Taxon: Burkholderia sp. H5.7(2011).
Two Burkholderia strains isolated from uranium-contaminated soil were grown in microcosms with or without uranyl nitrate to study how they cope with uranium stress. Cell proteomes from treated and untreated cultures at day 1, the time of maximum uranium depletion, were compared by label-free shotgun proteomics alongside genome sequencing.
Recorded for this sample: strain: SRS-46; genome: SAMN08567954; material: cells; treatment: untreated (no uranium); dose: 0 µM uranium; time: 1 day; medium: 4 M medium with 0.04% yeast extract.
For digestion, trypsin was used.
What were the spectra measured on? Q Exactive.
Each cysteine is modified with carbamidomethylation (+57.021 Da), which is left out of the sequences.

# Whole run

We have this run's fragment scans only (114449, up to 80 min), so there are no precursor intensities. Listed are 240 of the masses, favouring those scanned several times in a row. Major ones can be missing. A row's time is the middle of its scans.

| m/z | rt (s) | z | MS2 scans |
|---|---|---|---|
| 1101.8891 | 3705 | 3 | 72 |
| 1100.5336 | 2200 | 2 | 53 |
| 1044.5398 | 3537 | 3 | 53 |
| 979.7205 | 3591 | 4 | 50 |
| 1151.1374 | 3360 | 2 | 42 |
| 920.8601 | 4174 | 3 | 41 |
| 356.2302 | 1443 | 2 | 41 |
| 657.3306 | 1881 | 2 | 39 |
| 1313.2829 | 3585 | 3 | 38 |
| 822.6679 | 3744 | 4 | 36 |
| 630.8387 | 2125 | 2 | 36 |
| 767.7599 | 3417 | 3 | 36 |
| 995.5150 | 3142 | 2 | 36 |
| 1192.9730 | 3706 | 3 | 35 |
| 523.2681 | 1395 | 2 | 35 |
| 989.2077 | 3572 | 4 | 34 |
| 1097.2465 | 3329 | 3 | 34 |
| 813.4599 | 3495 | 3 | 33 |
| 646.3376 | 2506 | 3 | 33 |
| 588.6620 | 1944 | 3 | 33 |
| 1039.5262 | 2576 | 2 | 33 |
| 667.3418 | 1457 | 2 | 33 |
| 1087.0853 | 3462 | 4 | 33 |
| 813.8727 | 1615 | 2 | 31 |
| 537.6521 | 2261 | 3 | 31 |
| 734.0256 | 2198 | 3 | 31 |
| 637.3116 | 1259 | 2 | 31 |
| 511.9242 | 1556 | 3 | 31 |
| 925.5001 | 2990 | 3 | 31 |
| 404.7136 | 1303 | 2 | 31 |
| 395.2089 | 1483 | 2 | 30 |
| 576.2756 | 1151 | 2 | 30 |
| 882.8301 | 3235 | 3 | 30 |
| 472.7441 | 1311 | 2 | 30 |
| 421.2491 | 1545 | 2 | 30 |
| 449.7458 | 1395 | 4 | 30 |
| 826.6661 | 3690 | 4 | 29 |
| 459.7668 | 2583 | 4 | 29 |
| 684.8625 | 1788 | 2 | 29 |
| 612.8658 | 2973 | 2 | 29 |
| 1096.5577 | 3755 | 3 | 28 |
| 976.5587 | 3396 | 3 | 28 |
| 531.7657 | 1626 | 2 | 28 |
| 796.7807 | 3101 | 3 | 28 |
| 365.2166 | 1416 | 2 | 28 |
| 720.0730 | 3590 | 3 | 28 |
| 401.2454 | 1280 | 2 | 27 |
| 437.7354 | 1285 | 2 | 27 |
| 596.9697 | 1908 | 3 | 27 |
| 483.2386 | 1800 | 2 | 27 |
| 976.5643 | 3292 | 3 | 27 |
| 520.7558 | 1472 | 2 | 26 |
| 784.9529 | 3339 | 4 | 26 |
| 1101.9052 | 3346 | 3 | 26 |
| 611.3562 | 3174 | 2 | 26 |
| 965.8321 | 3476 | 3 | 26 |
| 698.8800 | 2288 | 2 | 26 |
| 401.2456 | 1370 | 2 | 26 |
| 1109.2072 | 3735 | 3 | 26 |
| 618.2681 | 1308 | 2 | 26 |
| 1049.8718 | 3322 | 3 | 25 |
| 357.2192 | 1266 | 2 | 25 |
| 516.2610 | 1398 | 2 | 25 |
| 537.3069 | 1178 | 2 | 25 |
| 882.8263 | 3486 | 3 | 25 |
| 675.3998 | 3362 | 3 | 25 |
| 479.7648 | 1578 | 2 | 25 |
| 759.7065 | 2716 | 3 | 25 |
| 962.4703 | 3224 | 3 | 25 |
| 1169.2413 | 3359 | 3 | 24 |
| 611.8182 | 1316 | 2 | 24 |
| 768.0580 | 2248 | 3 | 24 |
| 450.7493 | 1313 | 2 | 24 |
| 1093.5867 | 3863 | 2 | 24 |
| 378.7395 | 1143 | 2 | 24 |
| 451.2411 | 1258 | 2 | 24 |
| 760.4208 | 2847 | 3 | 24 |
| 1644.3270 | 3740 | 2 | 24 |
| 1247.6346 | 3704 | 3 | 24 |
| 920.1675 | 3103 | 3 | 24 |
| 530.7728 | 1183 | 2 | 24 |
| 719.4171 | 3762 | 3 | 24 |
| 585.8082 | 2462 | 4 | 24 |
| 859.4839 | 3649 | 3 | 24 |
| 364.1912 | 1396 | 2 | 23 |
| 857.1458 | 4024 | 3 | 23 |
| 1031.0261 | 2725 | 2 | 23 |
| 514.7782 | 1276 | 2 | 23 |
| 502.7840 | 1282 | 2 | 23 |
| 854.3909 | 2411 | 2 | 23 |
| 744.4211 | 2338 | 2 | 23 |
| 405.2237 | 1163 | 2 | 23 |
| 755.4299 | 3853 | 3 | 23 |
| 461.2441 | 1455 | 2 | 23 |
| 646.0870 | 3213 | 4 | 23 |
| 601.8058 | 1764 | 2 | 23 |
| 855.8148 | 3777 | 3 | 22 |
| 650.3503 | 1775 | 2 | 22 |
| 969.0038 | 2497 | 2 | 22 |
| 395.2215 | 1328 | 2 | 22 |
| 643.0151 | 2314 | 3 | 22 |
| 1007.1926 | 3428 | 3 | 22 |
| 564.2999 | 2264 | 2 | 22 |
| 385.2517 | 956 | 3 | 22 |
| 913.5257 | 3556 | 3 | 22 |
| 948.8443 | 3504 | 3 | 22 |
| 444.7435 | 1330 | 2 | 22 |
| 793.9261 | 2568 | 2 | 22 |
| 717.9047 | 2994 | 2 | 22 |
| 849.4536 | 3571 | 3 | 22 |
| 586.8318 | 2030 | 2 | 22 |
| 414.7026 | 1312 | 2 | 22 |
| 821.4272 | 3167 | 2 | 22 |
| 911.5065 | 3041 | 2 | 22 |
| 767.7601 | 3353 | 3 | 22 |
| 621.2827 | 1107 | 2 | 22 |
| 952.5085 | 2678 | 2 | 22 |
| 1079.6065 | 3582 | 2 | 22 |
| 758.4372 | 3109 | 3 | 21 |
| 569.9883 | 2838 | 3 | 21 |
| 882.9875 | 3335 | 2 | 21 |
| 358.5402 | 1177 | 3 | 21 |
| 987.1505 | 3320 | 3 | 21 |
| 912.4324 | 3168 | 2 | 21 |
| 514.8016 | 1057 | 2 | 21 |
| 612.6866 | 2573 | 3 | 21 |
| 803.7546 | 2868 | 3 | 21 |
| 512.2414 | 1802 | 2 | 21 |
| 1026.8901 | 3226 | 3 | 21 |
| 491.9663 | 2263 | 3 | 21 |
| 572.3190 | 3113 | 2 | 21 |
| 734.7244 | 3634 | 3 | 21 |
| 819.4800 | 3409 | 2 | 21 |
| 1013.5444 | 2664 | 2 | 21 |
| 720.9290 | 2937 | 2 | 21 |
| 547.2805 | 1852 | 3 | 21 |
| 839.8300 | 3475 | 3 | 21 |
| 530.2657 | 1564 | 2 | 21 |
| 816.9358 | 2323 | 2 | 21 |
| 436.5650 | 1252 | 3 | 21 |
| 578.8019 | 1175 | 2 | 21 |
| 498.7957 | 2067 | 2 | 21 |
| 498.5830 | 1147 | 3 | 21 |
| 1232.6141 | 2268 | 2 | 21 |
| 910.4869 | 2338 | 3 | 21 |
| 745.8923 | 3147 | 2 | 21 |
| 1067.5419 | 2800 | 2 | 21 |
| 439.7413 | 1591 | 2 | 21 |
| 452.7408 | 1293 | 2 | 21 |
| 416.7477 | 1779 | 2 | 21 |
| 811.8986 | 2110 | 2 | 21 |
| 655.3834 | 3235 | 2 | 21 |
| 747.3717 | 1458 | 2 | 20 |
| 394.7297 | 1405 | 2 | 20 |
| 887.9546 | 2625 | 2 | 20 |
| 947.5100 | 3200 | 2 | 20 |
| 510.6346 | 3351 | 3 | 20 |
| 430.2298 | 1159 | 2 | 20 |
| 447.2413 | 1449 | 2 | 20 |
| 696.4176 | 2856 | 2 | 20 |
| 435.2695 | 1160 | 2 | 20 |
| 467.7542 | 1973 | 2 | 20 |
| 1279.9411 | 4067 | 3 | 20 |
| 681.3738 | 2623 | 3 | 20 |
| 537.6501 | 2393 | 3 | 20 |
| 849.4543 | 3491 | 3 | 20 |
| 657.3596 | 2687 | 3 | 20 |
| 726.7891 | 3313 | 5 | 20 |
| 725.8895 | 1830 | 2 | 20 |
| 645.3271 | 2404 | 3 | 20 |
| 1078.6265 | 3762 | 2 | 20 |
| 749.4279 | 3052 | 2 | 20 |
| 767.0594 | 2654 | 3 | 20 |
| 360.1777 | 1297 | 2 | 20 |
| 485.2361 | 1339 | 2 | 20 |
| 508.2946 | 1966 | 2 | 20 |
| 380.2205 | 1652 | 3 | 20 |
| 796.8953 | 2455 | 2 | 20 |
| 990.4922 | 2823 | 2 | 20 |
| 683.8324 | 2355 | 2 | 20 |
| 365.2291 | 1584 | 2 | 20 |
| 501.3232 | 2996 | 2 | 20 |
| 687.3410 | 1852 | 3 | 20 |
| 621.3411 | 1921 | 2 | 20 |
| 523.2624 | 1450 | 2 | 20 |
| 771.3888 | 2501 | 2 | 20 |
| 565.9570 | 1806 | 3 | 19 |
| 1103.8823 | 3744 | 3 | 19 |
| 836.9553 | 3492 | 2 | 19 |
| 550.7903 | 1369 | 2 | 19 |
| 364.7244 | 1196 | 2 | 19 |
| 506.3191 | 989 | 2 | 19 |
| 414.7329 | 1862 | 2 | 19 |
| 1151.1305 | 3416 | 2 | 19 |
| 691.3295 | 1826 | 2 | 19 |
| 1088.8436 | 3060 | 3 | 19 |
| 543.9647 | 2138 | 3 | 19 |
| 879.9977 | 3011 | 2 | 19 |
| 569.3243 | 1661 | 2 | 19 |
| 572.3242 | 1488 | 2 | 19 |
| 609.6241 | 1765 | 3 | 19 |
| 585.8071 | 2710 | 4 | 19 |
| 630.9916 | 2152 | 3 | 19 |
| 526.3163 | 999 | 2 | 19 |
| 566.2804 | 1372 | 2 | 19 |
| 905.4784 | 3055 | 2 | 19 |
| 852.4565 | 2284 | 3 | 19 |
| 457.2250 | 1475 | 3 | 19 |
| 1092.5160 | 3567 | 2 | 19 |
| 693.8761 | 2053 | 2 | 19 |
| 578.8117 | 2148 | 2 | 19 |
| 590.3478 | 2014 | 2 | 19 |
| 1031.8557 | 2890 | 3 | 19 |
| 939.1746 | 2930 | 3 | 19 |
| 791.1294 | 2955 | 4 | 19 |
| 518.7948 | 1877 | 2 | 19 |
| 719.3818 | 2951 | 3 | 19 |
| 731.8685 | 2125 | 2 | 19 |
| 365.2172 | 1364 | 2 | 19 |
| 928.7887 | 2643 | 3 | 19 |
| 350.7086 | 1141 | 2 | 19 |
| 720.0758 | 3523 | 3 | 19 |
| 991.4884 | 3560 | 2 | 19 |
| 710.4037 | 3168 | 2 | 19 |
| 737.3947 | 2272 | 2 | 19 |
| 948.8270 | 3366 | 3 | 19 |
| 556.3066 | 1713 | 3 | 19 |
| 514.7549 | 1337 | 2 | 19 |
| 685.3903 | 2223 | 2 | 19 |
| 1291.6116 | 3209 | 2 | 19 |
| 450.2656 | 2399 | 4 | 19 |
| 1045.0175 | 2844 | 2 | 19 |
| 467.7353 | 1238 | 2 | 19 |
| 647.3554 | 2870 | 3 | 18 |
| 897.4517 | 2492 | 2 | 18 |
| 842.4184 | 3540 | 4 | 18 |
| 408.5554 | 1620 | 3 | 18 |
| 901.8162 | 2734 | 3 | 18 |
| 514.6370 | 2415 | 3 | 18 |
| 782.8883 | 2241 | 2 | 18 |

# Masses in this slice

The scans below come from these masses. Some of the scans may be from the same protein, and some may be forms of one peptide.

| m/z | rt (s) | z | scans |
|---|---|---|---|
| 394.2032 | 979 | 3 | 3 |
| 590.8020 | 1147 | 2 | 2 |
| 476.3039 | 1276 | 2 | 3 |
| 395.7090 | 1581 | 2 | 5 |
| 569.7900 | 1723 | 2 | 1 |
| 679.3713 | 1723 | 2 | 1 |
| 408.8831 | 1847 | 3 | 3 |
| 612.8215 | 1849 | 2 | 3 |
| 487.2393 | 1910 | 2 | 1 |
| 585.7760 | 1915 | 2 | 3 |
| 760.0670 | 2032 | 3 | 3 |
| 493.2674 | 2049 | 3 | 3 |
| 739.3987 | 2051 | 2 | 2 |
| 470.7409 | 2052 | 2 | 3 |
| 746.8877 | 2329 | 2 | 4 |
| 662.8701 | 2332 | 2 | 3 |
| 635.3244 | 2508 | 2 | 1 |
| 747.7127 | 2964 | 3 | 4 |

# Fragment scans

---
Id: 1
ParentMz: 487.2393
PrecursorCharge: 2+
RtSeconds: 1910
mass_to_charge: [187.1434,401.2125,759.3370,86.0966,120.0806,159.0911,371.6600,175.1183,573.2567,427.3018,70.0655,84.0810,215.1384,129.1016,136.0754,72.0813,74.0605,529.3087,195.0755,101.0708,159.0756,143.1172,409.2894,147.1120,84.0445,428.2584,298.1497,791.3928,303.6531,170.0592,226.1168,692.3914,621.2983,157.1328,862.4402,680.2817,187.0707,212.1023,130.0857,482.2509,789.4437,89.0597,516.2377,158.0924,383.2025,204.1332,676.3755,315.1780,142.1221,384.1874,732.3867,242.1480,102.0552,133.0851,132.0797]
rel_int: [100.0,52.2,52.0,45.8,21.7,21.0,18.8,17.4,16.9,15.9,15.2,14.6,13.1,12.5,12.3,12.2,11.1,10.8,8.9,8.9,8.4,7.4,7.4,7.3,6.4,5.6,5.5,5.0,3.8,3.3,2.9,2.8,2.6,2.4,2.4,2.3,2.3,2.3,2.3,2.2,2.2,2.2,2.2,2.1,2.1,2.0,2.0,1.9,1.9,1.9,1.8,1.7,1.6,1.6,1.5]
Assignment: TIWGDPER (confidence 99%)
Fragment ions:
187.1434  a2
401.2125  b3
759.3370  y6
86.0966  imm(L/I)
159.0911  imm(W)
371.6600  y6-NH3^2
175.1183  y1
573.2567  b5
70.0655  imm(P)
215.1384  b2
74.0605  a1
84.0445  imm(E-H2O)
516.2377  y4
158.0924  y1-NH3
383.2025  b3-H2O
384.1874  y3-NH3
102.0552  imm(E)

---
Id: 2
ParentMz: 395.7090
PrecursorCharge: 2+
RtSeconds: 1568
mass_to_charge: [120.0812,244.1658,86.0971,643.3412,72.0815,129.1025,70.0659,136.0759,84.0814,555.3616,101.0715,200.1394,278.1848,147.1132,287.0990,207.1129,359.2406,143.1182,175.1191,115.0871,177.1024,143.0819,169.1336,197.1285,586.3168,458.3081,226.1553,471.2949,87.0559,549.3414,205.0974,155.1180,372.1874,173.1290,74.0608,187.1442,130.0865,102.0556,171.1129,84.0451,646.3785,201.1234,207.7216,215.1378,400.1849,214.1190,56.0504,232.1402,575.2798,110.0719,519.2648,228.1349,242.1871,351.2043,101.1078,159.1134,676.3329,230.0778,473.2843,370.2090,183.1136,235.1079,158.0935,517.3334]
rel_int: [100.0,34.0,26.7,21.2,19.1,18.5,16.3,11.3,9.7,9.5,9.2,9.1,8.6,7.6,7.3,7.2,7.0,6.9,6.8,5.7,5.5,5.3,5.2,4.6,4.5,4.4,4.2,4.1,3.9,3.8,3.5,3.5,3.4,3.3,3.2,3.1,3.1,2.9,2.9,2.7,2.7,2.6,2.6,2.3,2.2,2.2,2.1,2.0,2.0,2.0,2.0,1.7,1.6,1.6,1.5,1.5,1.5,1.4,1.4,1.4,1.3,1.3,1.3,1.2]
Assignment: FGDNLPK (confidence 99%)
Fragment ions:
120.0812  imm(F)
244.1658  y2
86.0971  imm(L/I)
643.3412  y6
129.1025  y1-H2O
70.0659  imm(P)
84.0814  imm(K-NH3)
200.1394  int(NL-CO)
147.1132  y1
287.0990  int(GDN)
177.1024  a2
586.3168  y5
226.1553  y2-H2O
471.2949  y4
87.0559  imm(N)
205.0974  b2
130.0865  y1-NH3
400.1849  int(GDNL)
228.1349  int(NL)
101.1078  imm(K)
230.0778  int(DN)

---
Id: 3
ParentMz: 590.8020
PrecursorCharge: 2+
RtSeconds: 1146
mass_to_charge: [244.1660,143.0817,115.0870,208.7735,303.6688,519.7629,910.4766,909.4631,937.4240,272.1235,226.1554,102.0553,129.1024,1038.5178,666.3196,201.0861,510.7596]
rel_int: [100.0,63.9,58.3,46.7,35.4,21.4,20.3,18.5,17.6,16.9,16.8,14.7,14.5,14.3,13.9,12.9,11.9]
Assignment: AAEADDKVHPK (confidence 90%)
Fragment ions:
244.1660  y2
143.0817  b2
115.0870  a2
519.7629  y9^2
909.4631  y8
937.4240  b9
272.1235  b3
226.1554  y2-H2O
102.0553  imm(E)
129.1024  y1-H2O
1038.5178  y9
201.0861  int(AE)
510.7596  y9-H2O^2

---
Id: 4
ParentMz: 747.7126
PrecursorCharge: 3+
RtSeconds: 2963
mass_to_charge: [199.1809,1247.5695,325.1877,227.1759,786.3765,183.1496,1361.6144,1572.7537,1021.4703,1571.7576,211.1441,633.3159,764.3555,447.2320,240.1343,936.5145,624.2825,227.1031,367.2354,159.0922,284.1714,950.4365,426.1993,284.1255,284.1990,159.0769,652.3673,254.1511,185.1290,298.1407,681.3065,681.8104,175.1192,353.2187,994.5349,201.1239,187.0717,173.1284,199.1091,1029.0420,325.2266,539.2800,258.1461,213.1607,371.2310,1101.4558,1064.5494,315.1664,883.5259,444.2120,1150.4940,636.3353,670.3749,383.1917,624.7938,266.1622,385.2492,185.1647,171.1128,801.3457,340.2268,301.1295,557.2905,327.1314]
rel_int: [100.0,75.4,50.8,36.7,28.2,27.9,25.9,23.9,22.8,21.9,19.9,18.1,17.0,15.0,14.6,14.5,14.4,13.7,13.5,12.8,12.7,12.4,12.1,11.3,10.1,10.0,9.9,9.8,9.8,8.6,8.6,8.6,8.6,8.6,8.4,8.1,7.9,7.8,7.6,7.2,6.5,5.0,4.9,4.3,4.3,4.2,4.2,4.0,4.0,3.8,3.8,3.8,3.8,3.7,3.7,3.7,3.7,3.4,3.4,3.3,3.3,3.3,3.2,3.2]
Assignment: IIGTVGEPINPEAWMWYHK (confidence 99%)
Fragment ions:
199.1809  a2
1247.5695  y9
325.1877  int(PIN)
227.1759  b2
786.3765  y12^2
183.1496  int(PI-CO)
1361.6144  y10
1572.7537  y12+i
1021.4703  y7
1571.7576  y12
211.1441  int(PI)
633.3159  y4
764.3555  y5
447.2320  y3
240.1343  int(GTV-H2O)
624.2825  y9^2
227.1031  int(EP)
367.2354  b4-H2O
159.0922  imm(W)
284.1714  y2
950.4365  y6
284.1255  int(GEP)
284.1990  b3
159.0769  int(GT)
652.3673  b7-H2O
298.1407  int(PEA)
681.3065  y10^2
681.8104  y10^2+i
201.1239  int(TV)
187.0717  int(GE)
173.1284  int(TV-CO)
199.1091  int(EP-CO)
258.1461  int(GTV)
371.2310  int(IGTV)
315.1664  int(GTVG)
670.3749  b7
383.1917  int(VGEP)
266.1622  y2-H2O
385.2492  b4
171.1128  int(IG)
301.1295  int(YH)

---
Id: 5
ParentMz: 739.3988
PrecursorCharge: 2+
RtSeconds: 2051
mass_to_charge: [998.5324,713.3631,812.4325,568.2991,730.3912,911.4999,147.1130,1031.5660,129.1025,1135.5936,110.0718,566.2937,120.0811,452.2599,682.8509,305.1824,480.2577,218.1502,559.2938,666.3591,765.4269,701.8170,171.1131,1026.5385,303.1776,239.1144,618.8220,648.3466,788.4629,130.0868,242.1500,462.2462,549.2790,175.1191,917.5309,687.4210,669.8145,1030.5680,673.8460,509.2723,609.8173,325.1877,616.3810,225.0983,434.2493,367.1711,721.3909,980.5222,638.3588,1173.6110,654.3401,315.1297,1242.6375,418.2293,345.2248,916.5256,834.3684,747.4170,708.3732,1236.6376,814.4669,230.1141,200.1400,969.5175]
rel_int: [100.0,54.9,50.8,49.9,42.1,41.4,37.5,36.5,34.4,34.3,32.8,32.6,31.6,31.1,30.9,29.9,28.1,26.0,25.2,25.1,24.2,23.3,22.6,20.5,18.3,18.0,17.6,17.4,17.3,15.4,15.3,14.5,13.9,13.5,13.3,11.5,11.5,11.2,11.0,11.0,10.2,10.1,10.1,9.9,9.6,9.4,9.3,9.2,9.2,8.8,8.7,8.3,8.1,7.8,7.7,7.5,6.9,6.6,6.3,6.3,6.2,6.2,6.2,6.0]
Assignment: IGATHSVVFGGFSAK (confidence 99%)
Fragment ions:
998.5324  y10
713.3631  y7
812.4325  y8
568.2991  y11^2
730.3912  parent-H2O^2
911.4999  y9
147.1130  y1
129.1025  y1-H2O
1135.5936  y11
110.0718  imm(H)
566.2937  y6
120.0811  imm(F)
452.2599  a5
682.8509  y14^2
305.1824  y3
480.2577  b5
218.1502  y2
559.2938  y11-H2O^2
666.3591  b7
765.4269  b8
171.1131  b2
1026.5385  b11
239.1144  int(TH)
618.8220  y12^2
648.3466  b7-H2O
130.0868  y1-NH3
242.1500  b3
462.2462  b5-H2O
549.2790  b6-H2O
673.8460  y14-H2O^2
509.2723  y5
609.8173  y12-H2O^2
325.1877  b4-H2O
225.0983  int(HS)
367.1711  int(GATH)
980.5222  y10-H2O
638.3588  a7
1173.6110  b12
654.3401  y13^2
1242.6375  b13-H2O
747.4170  b8-H2O
1236.6376  y12
230.1141  int(GAT)
200.1400  y2-H2O
969.5175  b10
Likely co-fragmented peptide: TSSGINQTAATVGLR, charge 2, m/z 738.39; its peaks: y1 175.1191, y3 345.2248, y6 616.3810, y7 687.4210, y8 788.4629, y9 916.5256, y10 1030.5680

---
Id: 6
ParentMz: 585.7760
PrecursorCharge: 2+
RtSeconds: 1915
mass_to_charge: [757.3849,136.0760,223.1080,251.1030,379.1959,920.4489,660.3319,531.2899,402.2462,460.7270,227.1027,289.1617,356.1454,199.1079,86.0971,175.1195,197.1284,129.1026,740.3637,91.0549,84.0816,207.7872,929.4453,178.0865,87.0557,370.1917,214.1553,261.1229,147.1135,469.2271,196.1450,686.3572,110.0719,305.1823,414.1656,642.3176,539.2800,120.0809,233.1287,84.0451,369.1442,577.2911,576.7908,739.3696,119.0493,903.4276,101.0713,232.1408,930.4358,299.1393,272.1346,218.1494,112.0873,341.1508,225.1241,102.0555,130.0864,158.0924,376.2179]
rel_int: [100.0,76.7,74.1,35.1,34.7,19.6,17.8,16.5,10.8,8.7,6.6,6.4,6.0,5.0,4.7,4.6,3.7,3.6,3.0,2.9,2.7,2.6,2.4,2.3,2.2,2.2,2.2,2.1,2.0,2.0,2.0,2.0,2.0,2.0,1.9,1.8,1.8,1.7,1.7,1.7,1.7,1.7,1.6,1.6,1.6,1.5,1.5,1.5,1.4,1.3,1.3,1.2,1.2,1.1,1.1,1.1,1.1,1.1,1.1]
Assignment: SYYPEELGGR (confidence 99%)
Fragment ions:
757.3849  y7
136.0760  imm(Y)
223.1080  a2
251.1030  b2
379.1959  y7^2
920.4489  y8
660.3319  y6
531.2899  y5
402.2462  y4
460.7270  y8^2
227.1027  int(PE)
289.1617  y3
356.1454  int(PEE)
199.1079  int(PE-CO)
86.0971  imm(L/I)
175.1195  y1
740.3637  y7-NH3
370.1917  y7-H2O^2
261.1229  int(YP)
469.2271  int(PEEL)
414.1656  b3
642.3176  y6-H2O
233.1287  int(YP-CO)
84.0451  imm(E-H2O)
739.3696  y7-H2O
903.4276  y8-NH3
232.1408  y2
272.1346  y3-NH3
112.0873  imm(R-NH3)
102.0555  imm(E)
158.0924  y1-NH3

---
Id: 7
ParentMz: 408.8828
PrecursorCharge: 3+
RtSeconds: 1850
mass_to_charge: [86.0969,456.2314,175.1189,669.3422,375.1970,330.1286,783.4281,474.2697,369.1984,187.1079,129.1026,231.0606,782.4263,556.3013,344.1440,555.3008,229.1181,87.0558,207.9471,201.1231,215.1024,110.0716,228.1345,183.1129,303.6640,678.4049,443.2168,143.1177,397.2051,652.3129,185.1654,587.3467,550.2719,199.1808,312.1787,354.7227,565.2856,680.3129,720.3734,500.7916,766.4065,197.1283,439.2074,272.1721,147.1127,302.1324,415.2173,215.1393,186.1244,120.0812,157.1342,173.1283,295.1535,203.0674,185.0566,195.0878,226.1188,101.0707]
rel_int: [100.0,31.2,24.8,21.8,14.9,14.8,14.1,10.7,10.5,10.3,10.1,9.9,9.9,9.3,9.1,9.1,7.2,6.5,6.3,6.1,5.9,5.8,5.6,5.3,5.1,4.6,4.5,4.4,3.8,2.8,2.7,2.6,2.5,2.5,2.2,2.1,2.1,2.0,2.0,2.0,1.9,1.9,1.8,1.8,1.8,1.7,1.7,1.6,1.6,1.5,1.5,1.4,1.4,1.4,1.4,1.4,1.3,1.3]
Assignment: IDDVLNVSGHR (confidence 99%)
Fragment ions:
86.0969  imm(L/I)
456.2314  y4
175.1189  y1
669.3422  y6
330.1286  int(DDV)
369.1984  y3
187.1079  int(VS)
231.0606  int(DD)
782.4263  y7
556.3013  b5
344.1440  b3
555.3008  y5
229.1181  b2
87.0558  imm(N)
201.1231  a2
215.1024  int(DV)
110.0716  imm(H)
228.1345  int(LN)
443.2168  b4
652.3129  y6-NH3
312.1787  y2
439.2074  y4-NH3
415.2173  a4
295.1535  y2-NH3
203.0674  int(DD-CO)
195.0878  int(GH)

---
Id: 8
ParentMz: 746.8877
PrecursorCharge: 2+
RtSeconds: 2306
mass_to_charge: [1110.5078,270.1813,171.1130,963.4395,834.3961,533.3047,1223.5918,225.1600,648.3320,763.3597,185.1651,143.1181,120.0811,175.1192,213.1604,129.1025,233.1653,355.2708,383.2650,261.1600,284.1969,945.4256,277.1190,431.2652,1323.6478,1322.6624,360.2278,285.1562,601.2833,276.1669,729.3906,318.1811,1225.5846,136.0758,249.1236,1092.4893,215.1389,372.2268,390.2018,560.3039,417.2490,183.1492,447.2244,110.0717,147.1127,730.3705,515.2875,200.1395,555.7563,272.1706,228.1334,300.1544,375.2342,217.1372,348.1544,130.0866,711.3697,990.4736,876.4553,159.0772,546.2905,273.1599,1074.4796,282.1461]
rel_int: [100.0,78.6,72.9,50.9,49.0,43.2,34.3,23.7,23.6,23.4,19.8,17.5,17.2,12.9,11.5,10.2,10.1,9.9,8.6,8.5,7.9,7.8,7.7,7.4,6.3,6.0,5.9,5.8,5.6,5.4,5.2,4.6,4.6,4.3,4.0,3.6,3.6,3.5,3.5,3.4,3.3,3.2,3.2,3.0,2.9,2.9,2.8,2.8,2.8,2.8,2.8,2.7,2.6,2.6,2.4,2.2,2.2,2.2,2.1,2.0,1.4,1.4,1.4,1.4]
Assignment: VAVIFEADDGTVTR (confidence 99%)
Fragment ions:
1110.5078  y10
270.1813  b3
171.1130  b2
963.4395  y9
834.3961  y8
533.3047  y5
1223.5918  y11
648.3320  y6
763.3597  y7
185.1651  int(VI-CO)
143.1181  a2
120.0811  imm(F)
175.1192  y1
213.1604  int(VI)
233.1653  int(IF-CO)
355.2708  a4
383.2650  b4
261.1600  int(IF)
284.1969  int(AVI)
945.4256  y9-H2O
277.1190  int(FE)
431.2652  int(AVIF)
1322.6624  y12
360.2278  int(VIF)
276.1669  y2
249.1236  int(FE-CO)
1092.4893  y10-H2O
390.2018  int(IFE)
555.7563  y10^2
375.2342  y3
348.1544  int(FEA)
159.0772  int(GT)

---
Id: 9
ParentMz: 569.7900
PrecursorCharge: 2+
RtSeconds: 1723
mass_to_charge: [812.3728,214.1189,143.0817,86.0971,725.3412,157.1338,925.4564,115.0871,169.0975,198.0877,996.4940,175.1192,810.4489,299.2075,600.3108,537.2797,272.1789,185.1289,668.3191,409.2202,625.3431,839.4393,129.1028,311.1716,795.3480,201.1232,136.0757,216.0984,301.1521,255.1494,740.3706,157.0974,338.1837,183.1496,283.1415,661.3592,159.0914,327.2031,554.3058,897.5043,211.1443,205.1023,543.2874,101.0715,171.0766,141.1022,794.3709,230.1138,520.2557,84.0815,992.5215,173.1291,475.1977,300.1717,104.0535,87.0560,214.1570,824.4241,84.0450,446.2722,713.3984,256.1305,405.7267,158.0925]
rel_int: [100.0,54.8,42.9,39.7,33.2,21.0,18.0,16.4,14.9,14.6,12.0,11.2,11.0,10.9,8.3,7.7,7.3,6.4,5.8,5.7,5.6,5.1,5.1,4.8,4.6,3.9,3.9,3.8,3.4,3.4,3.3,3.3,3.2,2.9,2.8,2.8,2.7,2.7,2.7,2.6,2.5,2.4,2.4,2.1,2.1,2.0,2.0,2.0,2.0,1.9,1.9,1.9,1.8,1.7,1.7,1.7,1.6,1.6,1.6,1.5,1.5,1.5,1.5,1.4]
Assignment: AAAISGMQAYR (confidence 99%)
Fragment ions:
812.3728  y7
214.1189  b3
143.0817  b2
86.0971  imm(L/I)
725.3412  y6
157.1338  int(AI-CO)
925.4564  y8
115.0871  a2
996.4940  y9
175.1192  y1
299.2075  a4
537.2797  y4
185.1289  int(AI)
668.3191  y5
409.2202  y3
795.3480  y7-NH3
201.1232  int(IS)
136.0757  imm(Y)
338.1837  y2
327.2031  b4
101.0715  imm(Q)
520.2557  y4-NH3
173.1291  int(IS-CO)
104.0535  imm(M)
84.0450  imm(Q-NH3)
158.0925  y1-NH3
Likely co-fragmented peptide: TMIEKDPAYSQVTAR, charge 3, m/z 570.62; its peaks: y4 446.2722, y6 661.3592, y7 824.4241, y9 992.5215

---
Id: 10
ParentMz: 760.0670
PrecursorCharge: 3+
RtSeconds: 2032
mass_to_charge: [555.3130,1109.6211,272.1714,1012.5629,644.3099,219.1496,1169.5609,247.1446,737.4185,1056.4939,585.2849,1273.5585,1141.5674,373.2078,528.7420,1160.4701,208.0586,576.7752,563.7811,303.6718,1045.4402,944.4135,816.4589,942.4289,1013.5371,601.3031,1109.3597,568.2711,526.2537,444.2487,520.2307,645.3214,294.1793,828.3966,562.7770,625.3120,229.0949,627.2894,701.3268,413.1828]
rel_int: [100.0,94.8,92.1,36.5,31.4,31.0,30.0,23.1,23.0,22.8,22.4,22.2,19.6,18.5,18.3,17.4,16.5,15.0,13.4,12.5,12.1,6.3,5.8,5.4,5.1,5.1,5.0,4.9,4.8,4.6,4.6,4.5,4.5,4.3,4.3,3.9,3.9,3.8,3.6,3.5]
Assignment: unassigned

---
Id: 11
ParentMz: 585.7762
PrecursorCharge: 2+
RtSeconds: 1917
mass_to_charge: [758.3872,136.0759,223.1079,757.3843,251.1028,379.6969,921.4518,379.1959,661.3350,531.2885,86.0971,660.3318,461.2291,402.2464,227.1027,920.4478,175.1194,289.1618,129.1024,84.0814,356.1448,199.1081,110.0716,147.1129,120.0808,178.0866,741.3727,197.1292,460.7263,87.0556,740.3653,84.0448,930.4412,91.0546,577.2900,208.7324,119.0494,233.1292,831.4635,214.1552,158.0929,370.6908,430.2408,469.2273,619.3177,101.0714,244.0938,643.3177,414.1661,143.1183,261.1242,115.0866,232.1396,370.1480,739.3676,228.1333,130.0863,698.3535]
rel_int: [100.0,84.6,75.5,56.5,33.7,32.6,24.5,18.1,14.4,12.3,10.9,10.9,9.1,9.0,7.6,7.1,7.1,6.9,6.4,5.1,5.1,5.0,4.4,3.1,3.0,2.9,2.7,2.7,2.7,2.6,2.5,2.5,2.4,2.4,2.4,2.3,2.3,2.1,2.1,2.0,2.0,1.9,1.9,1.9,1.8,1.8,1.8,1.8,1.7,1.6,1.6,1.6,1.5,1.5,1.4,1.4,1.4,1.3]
The same precursor as scan 6 and at about the same time. The peaks in common include scan 6's y3, y4, y5, y6, y7, y7^2, y8 and y8^2.
Assignment: SYYPEELGGR (confidence 99%)
Fragment ions:
136.0759  imm(Y)
223.1079  a2
757.3843  y7
251.1028  b2
379.1959  y7^2
531.2885  y5
86.0971  imm(L/I)
660.3318  y6
402.2464  y4
227.1027  int(PE)
920.4478  y8
175.1194  y1
289.1618  y3
356.1448  int(PEE)
199.1081  int(PE-CO)
460.7263  y8^2
84.0448  imm(E-H2O)
233.1292  int(YP-CO)
158.0929  y1-NH3
469.2273  int(PEEL)
414.1661  b3
261.1242  int(YP)
232.1396  y2
739.3676  y7-H2O
228.1333  int(LGG)

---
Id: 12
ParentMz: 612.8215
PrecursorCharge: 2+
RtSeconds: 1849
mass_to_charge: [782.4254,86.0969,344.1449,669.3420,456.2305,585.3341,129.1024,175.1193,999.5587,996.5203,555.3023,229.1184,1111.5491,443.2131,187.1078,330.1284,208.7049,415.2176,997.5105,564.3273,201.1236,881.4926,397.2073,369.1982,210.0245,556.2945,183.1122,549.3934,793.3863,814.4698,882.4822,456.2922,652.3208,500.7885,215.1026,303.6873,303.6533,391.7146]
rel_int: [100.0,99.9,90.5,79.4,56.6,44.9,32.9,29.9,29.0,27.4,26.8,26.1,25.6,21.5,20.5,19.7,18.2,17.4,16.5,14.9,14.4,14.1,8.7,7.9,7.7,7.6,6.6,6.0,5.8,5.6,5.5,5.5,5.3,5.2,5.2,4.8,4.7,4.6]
Same neutral mass as scan 7, in a different charge state and at about the same time. The peaks in common include scan 7's b4, b5, y1, y3, y4, y5, y6 and y7.
Assignment: IDDVLNVSGHR (confidence 99%)
Fragment ions:
782.4254  y7
86.0969  imm(L/I)
344.1449  b3
669.3420  y6
456.2305  y4
175.1193  y1
996.5203  y9
555.3023  y5
229.1184  b2
1111.5491  y10
443.2131  b4
187.1078  int(VS)
330.1284  int(DDV)
415.2176  a4
201.1236  a2
881.4926  y8
369.1982  y3
556.2945  b5
215.1026  int(DV)
391.7146  y7^2

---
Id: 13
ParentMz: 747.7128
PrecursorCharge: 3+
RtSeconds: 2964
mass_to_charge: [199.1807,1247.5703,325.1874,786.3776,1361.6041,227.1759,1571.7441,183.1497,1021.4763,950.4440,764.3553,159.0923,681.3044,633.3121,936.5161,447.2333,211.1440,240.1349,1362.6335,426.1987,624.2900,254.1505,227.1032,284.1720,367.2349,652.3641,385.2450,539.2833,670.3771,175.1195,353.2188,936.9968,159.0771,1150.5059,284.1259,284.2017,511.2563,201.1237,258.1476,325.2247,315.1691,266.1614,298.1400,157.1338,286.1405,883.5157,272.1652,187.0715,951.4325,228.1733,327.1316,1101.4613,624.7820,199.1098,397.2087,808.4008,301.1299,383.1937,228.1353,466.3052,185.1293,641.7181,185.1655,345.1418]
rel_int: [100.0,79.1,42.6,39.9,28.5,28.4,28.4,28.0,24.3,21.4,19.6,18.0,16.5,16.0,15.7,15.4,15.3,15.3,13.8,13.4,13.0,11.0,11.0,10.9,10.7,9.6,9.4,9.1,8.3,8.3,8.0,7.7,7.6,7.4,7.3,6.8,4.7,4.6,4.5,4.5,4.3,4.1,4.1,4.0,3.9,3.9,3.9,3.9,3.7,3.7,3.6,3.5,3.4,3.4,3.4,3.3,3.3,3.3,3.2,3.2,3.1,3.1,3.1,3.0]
The same precursor as scan 4 and at about the same time. Shared peaks include scan 4's y6, y7, y9, y9^2, y10, y10^2, y12 and y12^2.
Assignment: IIGTVGEPINPEAWMWYHK (confidence 99%)
Fragment ions:
199.1807  a2
1247.5703  y9
325.1874  int(PIN)
786.3776  y12^2
1361.6041  y10
227.1759  b2
1571.7441  y12
183.1497  int(PI-CO)
1021.4763  y7
950.4440  y6
764.3553  y5
159.0923  imm(W)
681.3044  y10^2
633.3121  y4
447.2333  y3
211.1440  int(PI)
240.1349  int(GTV-H2O)
624.2900  y9^2
227.1032  int(EP)
284.1720  y2
367.2349  b4-H2O
652.3641  b7-H2O
385.2450  b4
670.3771  b7
159.0771  int(GT)
1150.5059  y8
284.1259  int(GEP)
284.2017  b3
201.1237  int(TV)
258.1476  int(GTV)
315.1691  int(GTVG)
266.1614  y2-H2O
298.1400  int(PEA)
286.1405  int(VGE)
187.0715  int(GE)
199.1098  int(EP-CO)
397.2087  int(GEPI)
301.1299  int(YH)
383.1937  int(VGEP)
228.1353  int(IN)
466.3052  b5-H2O

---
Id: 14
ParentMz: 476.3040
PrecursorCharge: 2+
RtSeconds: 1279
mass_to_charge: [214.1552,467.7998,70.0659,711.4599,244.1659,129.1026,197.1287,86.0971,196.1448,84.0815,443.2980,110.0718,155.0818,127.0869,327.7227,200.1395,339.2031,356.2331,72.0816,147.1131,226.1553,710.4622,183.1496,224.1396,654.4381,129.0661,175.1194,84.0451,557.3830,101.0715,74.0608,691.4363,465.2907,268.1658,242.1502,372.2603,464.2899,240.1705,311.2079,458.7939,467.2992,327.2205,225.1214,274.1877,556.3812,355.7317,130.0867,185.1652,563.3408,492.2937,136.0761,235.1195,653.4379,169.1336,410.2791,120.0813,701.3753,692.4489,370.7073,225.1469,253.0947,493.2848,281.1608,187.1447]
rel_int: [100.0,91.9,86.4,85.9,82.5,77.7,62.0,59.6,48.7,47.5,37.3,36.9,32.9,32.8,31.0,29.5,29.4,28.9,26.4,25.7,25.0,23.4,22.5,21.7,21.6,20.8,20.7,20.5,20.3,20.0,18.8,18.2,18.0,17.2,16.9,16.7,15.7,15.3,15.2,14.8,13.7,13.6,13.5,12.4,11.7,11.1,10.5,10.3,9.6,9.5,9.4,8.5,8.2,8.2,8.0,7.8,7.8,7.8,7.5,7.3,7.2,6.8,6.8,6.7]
Assignment: QIGPIAKPK (confidence 99%)
Fragment ions:
214.1552  a2
70.0659  imm(P)
244.1659  y2
129.1026  y1-H2O
86.0971  imm(L/I)
84.0815  imm(K-NH3)
443.2980  y4
339.2031  int(GPIA)
147.1131  y1
226.1553  y2-H2O
710.4622  y7
224.1396  b2-H2O
84.0451  imm(Q-NH3)
101.0715  a1
268.1658  int(IGP)
242.1502  b2
372.2603  y3
467.2992  parent-H2O^2
327.2205  y6^2
225.1214  b2-NH3
556.3812  y5
355.7317  y7^2
130.0867  y1-NH3
653.4379  y6
410.2791  int(PIAK)
281.1608  b3-H2O

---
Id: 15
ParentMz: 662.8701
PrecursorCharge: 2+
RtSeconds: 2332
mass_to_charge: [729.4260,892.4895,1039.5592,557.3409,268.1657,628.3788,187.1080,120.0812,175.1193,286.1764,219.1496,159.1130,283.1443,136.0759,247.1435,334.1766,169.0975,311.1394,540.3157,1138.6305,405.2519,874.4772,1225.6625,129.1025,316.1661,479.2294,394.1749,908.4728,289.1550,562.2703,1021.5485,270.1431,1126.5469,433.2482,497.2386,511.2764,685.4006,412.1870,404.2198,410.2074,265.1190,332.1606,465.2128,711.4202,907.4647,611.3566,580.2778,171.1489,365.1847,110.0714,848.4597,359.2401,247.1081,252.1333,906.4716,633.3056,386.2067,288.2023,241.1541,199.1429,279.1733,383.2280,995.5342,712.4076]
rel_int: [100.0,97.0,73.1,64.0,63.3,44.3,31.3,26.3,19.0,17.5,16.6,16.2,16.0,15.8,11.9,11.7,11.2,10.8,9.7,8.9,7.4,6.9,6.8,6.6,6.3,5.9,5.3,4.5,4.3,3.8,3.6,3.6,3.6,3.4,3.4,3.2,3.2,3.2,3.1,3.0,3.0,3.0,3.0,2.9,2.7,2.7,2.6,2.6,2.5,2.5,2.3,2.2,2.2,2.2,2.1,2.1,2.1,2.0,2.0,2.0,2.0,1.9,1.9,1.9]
Assignment: VSVFYTAPTAIR (confidence 99%)
Fragment ions:
729.4260  y7
892.4895  y8
1039.5592  y9
557.3409  y5
268.1657  b3-H2O
628.3788  y6
187.1080  b2
120.0812  imm(F)
175.1193  y1
286.1764  b3
219.1496  int(VF-CO)
159.1130  a2
283.1443  int(FY-CO)
136.0759  imm(Y)
247.1435  int(VF)
334.1766  int(SVF)
169.0975  b2-H2O
311.1394  int(FY)
540.3157  y5-NH3
1138.6305  y10
405.2519  a4
874.4772  y8-H2O
1225.6625  y11
316.1661  int(SVF-H2O)
394.1749  int(FYT-H2O)
1021.5485  y9-H2O
270.1431  int(TAP)
433.2482  b4
497.2386  int(SVFY)
511.2764  y9-H2O^2
412.1870  int(FYT)
410.2074  int(VFY)
265.1190  int(YT)
711.4202  y7-H2O
611.3566  y6-NH3
359.2401  y3
247.1081  int(YT-H2O)
252.1333  int(TAP-H2O)
288.2023  y2
383.2280  int(PTAI)

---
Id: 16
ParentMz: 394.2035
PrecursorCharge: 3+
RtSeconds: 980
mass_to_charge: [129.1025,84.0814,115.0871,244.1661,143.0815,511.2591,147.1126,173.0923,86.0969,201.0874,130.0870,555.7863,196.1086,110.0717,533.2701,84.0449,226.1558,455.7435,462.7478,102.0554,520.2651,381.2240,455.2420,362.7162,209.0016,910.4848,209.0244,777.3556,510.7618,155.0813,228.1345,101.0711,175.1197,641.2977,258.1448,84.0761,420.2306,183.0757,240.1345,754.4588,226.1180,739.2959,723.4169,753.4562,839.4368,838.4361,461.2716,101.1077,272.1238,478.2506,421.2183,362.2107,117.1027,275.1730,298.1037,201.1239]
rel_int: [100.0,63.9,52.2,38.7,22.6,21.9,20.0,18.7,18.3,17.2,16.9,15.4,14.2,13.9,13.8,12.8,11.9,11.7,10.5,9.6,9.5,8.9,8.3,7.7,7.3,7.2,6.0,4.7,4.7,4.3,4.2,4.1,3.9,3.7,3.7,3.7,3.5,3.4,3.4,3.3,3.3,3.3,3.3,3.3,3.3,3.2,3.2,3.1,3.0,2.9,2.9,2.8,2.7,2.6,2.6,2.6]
Same neutral mass as scan 3, at another charge, but 3 min earlier. Shared peaks include that scan's b2, b3 and y2.
Assignment: AAEADDKVHPK (confidence 99%)
Fragment ions:
129.1025  y1-H2O
84.0814  imm(K-NH3)
115.0871  a2
244.1661  y2
143.0815  b2
147.1126  y1
130.0870  y1-NH3
110.0717  imm(H)
84.0449  imm(E-H2O)
226.1558  y2-H2O
102.0554  imm(E)
381.2240  y3
455.2420  y8^2
510.7618  y9-H2O^2
723.4169  y6
839.4368  y7+i
838.4361  y7
101.1077  imm(K)
272.1238  b3
362.2107  y6^2

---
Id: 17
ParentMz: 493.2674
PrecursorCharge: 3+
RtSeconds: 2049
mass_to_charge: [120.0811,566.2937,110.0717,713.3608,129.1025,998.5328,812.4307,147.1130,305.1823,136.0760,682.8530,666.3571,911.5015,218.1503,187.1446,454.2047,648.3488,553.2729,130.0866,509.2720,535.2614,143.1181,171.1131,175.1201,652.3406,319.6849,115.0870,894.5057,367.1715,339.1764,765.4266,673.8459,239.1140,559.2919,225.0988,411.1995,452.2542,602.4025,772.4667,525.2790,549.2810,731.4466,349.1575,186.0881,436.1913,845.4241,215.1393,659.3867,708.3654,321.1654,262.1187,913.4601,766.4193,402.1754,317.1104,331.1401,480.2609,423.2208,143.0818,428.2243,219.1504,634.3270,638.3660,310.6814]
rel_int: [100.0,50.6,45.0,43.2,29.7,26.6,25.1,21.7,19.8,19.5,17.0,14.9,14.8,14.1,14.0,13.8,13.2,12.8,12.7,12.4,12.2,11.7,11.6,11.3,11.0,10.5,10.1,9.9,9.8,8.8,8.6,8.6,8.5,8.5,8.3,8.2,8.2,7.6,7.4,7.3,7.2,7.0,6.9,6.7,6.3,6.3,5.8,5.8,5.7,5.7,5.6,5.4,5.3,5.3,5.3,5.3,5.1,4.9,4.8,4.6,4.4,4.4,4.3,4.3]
The same neutral mass as scan 5, in a different charge state and at about the same time. Shared peaks include scan 5's y3, y5, y6, y7, y8, y9, y10 and y14^2.
Assignment: IGATHSVVFGGFSAK (confidence 99%)
Fragment ions:
120.0811  imm(F)
566.2937  y6
110.0717  imm(H)
713.3608  y7
129.1025  y1-H2O
998.5328  y10
812.4307  y8
147.1130  y1
305.1823  y3
682.8530  y14^2
666.3571  b7
911.5015  y9
218.1503  y2
648.3488  b7-H2O
130.0866  y1-NH3
509.2720  y5
143.1181  a2
171.1131  b2
367.1715  int(GATH)
765.4266  b8
673.8459  y14-H2O^2
239.1140  int(TH)
559.2919  y11-H2O^2
225.0988  int(HS)
452.2542  y4
549.2810  b6-H2O
262.1187  int(FGG)
480.2609  b5
638.3660  a7

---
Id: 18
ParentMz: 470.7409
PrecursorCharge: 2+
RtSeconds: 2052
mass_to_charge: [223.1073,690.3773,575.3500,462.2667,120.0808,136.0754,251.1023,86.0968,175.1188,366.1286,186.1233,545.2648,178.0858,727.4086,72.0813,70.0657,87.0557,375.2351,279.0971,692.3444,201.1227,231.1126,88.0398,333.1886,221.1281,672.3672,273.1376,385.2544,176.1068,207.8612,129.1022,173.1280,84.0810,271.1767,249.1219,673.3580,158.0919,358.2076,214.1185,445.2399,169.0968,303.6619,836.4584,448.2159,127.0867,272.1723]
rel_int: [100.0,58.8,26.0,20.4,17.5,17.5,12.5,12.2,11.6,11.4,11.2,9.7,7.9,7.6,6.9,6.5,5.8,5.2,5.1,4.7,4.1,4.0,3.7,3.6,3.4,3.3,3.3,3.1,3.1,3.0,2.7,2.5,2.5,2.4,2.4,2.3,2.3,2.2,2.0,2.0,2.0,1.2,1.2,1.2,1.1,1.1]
Assignment: SYDLSSLR (confidence 99%)
Fragment ions:
223.1073  a2
690.3773  y6
575.3500  y5
462.2667  y4
136.0754  imm(Y)
251.1023  b2
86.0968  imm(L/I)
175.1188  y1
366.1286  b3
375.2351  y3
279.0971  int(YD)
201.1227  int(LS)
88.0398  imm(D)
672.3672  y6-H2O
173.1280  int(LS-CO)
271.1767  y2-NH3
158.0919  y1-NH3
358.2076  y3-NH3
445.2399  y4-NH3

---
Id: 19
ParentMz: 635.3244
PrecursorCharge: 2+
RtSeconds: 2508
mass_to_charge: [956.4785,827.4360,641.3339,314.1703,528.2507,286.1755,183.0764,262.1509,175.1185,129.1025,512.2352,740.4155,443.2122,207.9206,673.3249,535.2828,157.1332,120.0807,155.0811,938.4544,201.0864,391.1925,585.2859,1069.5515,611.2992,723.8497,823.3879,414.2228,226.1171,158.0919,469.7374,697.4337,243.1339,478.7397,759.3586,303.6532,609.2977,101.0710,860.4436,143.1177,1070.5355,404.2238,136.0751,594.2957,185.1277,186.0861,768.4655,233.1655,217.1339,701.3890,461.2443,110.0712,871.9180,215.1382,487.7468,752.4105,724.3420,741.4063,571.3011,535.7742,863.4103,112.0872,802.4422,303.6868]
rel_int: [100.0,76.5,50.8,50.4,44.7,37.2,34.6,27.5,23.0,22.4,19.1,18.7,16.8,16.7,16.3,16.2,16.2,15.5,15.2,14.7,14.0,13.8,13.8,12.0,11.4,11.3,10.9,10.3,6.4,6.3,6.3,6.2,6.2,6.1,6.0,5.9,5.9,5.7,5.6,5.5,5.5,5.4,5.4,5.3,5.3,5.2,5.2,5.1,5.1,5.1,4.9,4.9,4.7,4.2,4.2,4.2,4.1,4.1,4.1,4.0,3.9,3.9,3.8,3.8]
Assignment: (ac)-SAIESVLHESR (confidence 99%)
Fragment ions:
956.4785  y8
827.4360  y7
641.3339  y5
314.1703  b3
528.2507  y4
286.1755  a3
183.0764  b2-H2O
262.1509  y2
175.1185  y1
512.2352  b5-H2O
443.2122  b4
535.2828  y9^2
157.1332  int(AI-CO)
201.0864  b2
391.1925  y3
1069.5515  y9
611.2992  b6-H2O
414.2228  y7^2
158.0919  y1-NH3
469.7374  y8-H2O^2
243.1339  int(IE)
478.7397  y8^2
185.1277  int(AI)
110.0712  imm(H)
215.1382  int(IE-CO)
112.0872  imm(R-NH3)

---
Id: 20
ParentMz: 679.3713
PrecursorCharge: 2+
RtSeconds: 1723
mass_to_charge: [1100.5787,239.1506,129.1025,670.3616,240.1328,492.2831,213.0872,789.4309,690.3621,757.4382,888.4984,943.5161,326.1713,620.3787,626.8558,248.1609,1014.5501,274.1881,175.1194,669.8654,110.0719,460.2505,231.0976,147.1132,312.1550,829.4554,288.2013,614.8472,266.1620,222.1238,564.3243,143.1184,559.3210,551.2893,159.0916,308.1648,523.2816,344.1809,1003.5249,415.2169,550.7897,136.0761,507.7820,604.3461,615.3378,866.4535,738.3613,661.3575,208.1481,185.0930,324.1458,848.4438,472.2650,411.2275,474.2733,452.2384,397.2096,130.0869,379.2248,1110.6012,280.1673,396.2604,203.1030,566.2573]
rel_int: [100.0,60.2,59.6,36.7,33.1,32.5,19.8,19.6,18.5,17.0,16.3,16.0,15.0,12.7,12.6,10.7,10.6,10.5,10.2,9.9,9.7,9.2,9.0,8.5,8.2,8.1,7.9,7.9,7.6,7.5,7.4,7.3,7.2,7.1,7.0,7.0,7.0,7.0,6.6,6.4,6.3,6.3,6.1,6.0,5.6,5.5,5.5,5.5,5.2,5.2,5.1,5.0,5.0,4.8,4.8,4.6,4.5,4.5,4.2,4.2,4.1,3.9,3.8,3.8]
Assignment: unassigned

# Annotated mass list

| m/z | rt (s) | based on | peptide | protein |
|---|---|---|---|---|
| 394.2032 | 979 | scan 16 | AAEADDKVHPK | acsA |
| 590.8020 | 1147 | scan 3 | AAEADDKVHPK | acsA |
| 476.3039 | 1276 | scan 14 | QIGPIAKPK | acsA |
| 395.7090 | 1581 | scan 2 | FGDNLPK | acsA |
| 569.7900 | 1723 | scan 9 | AAAISGMQAYR | acsA |
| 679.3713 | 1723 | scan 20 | unassigned | - |
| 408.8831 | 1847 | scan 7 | IDDVLNVSGHR | acsA |
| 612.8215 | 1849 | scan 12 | IDDVLNVSGHR | acsA |
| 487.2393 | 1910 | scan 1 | TIWGDPER | acsA |
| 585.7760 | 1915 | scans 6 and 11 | SYYPEELGGR | a variant or close relative of acsA |
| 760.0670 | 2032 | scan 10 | unassigned | - |
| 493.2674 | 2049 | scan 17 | IGATHSVVFGGFSAK | acsA |
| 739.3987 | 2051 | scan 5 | IGATHSVVFGGFSAK | acsA |
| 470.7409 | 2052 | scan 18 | SYDLSSLR | acsA |
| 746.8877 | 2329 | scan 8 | VAVIFEADDGTVTR | acsA |
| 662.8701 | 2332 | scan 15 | VSVFYTAPTAIR | acsA |
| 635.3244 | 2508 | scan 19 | (ac)-SAIESVLHESR | acsA |
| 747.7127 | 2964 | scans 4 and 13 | IIGTVGEPINPEAWMWYHK | acsA |

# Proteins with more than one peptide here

- Scans 1, 2, 3, 4, 5, 6, 7, 8, 9, 11, 12, 13, 14, 15, 16, 17, 18 and 19: 13 peptides of Acetyl-coenzyme A synthetase (acsA, A0A124L360, Burkholderia ubonensis) or of its close relatives.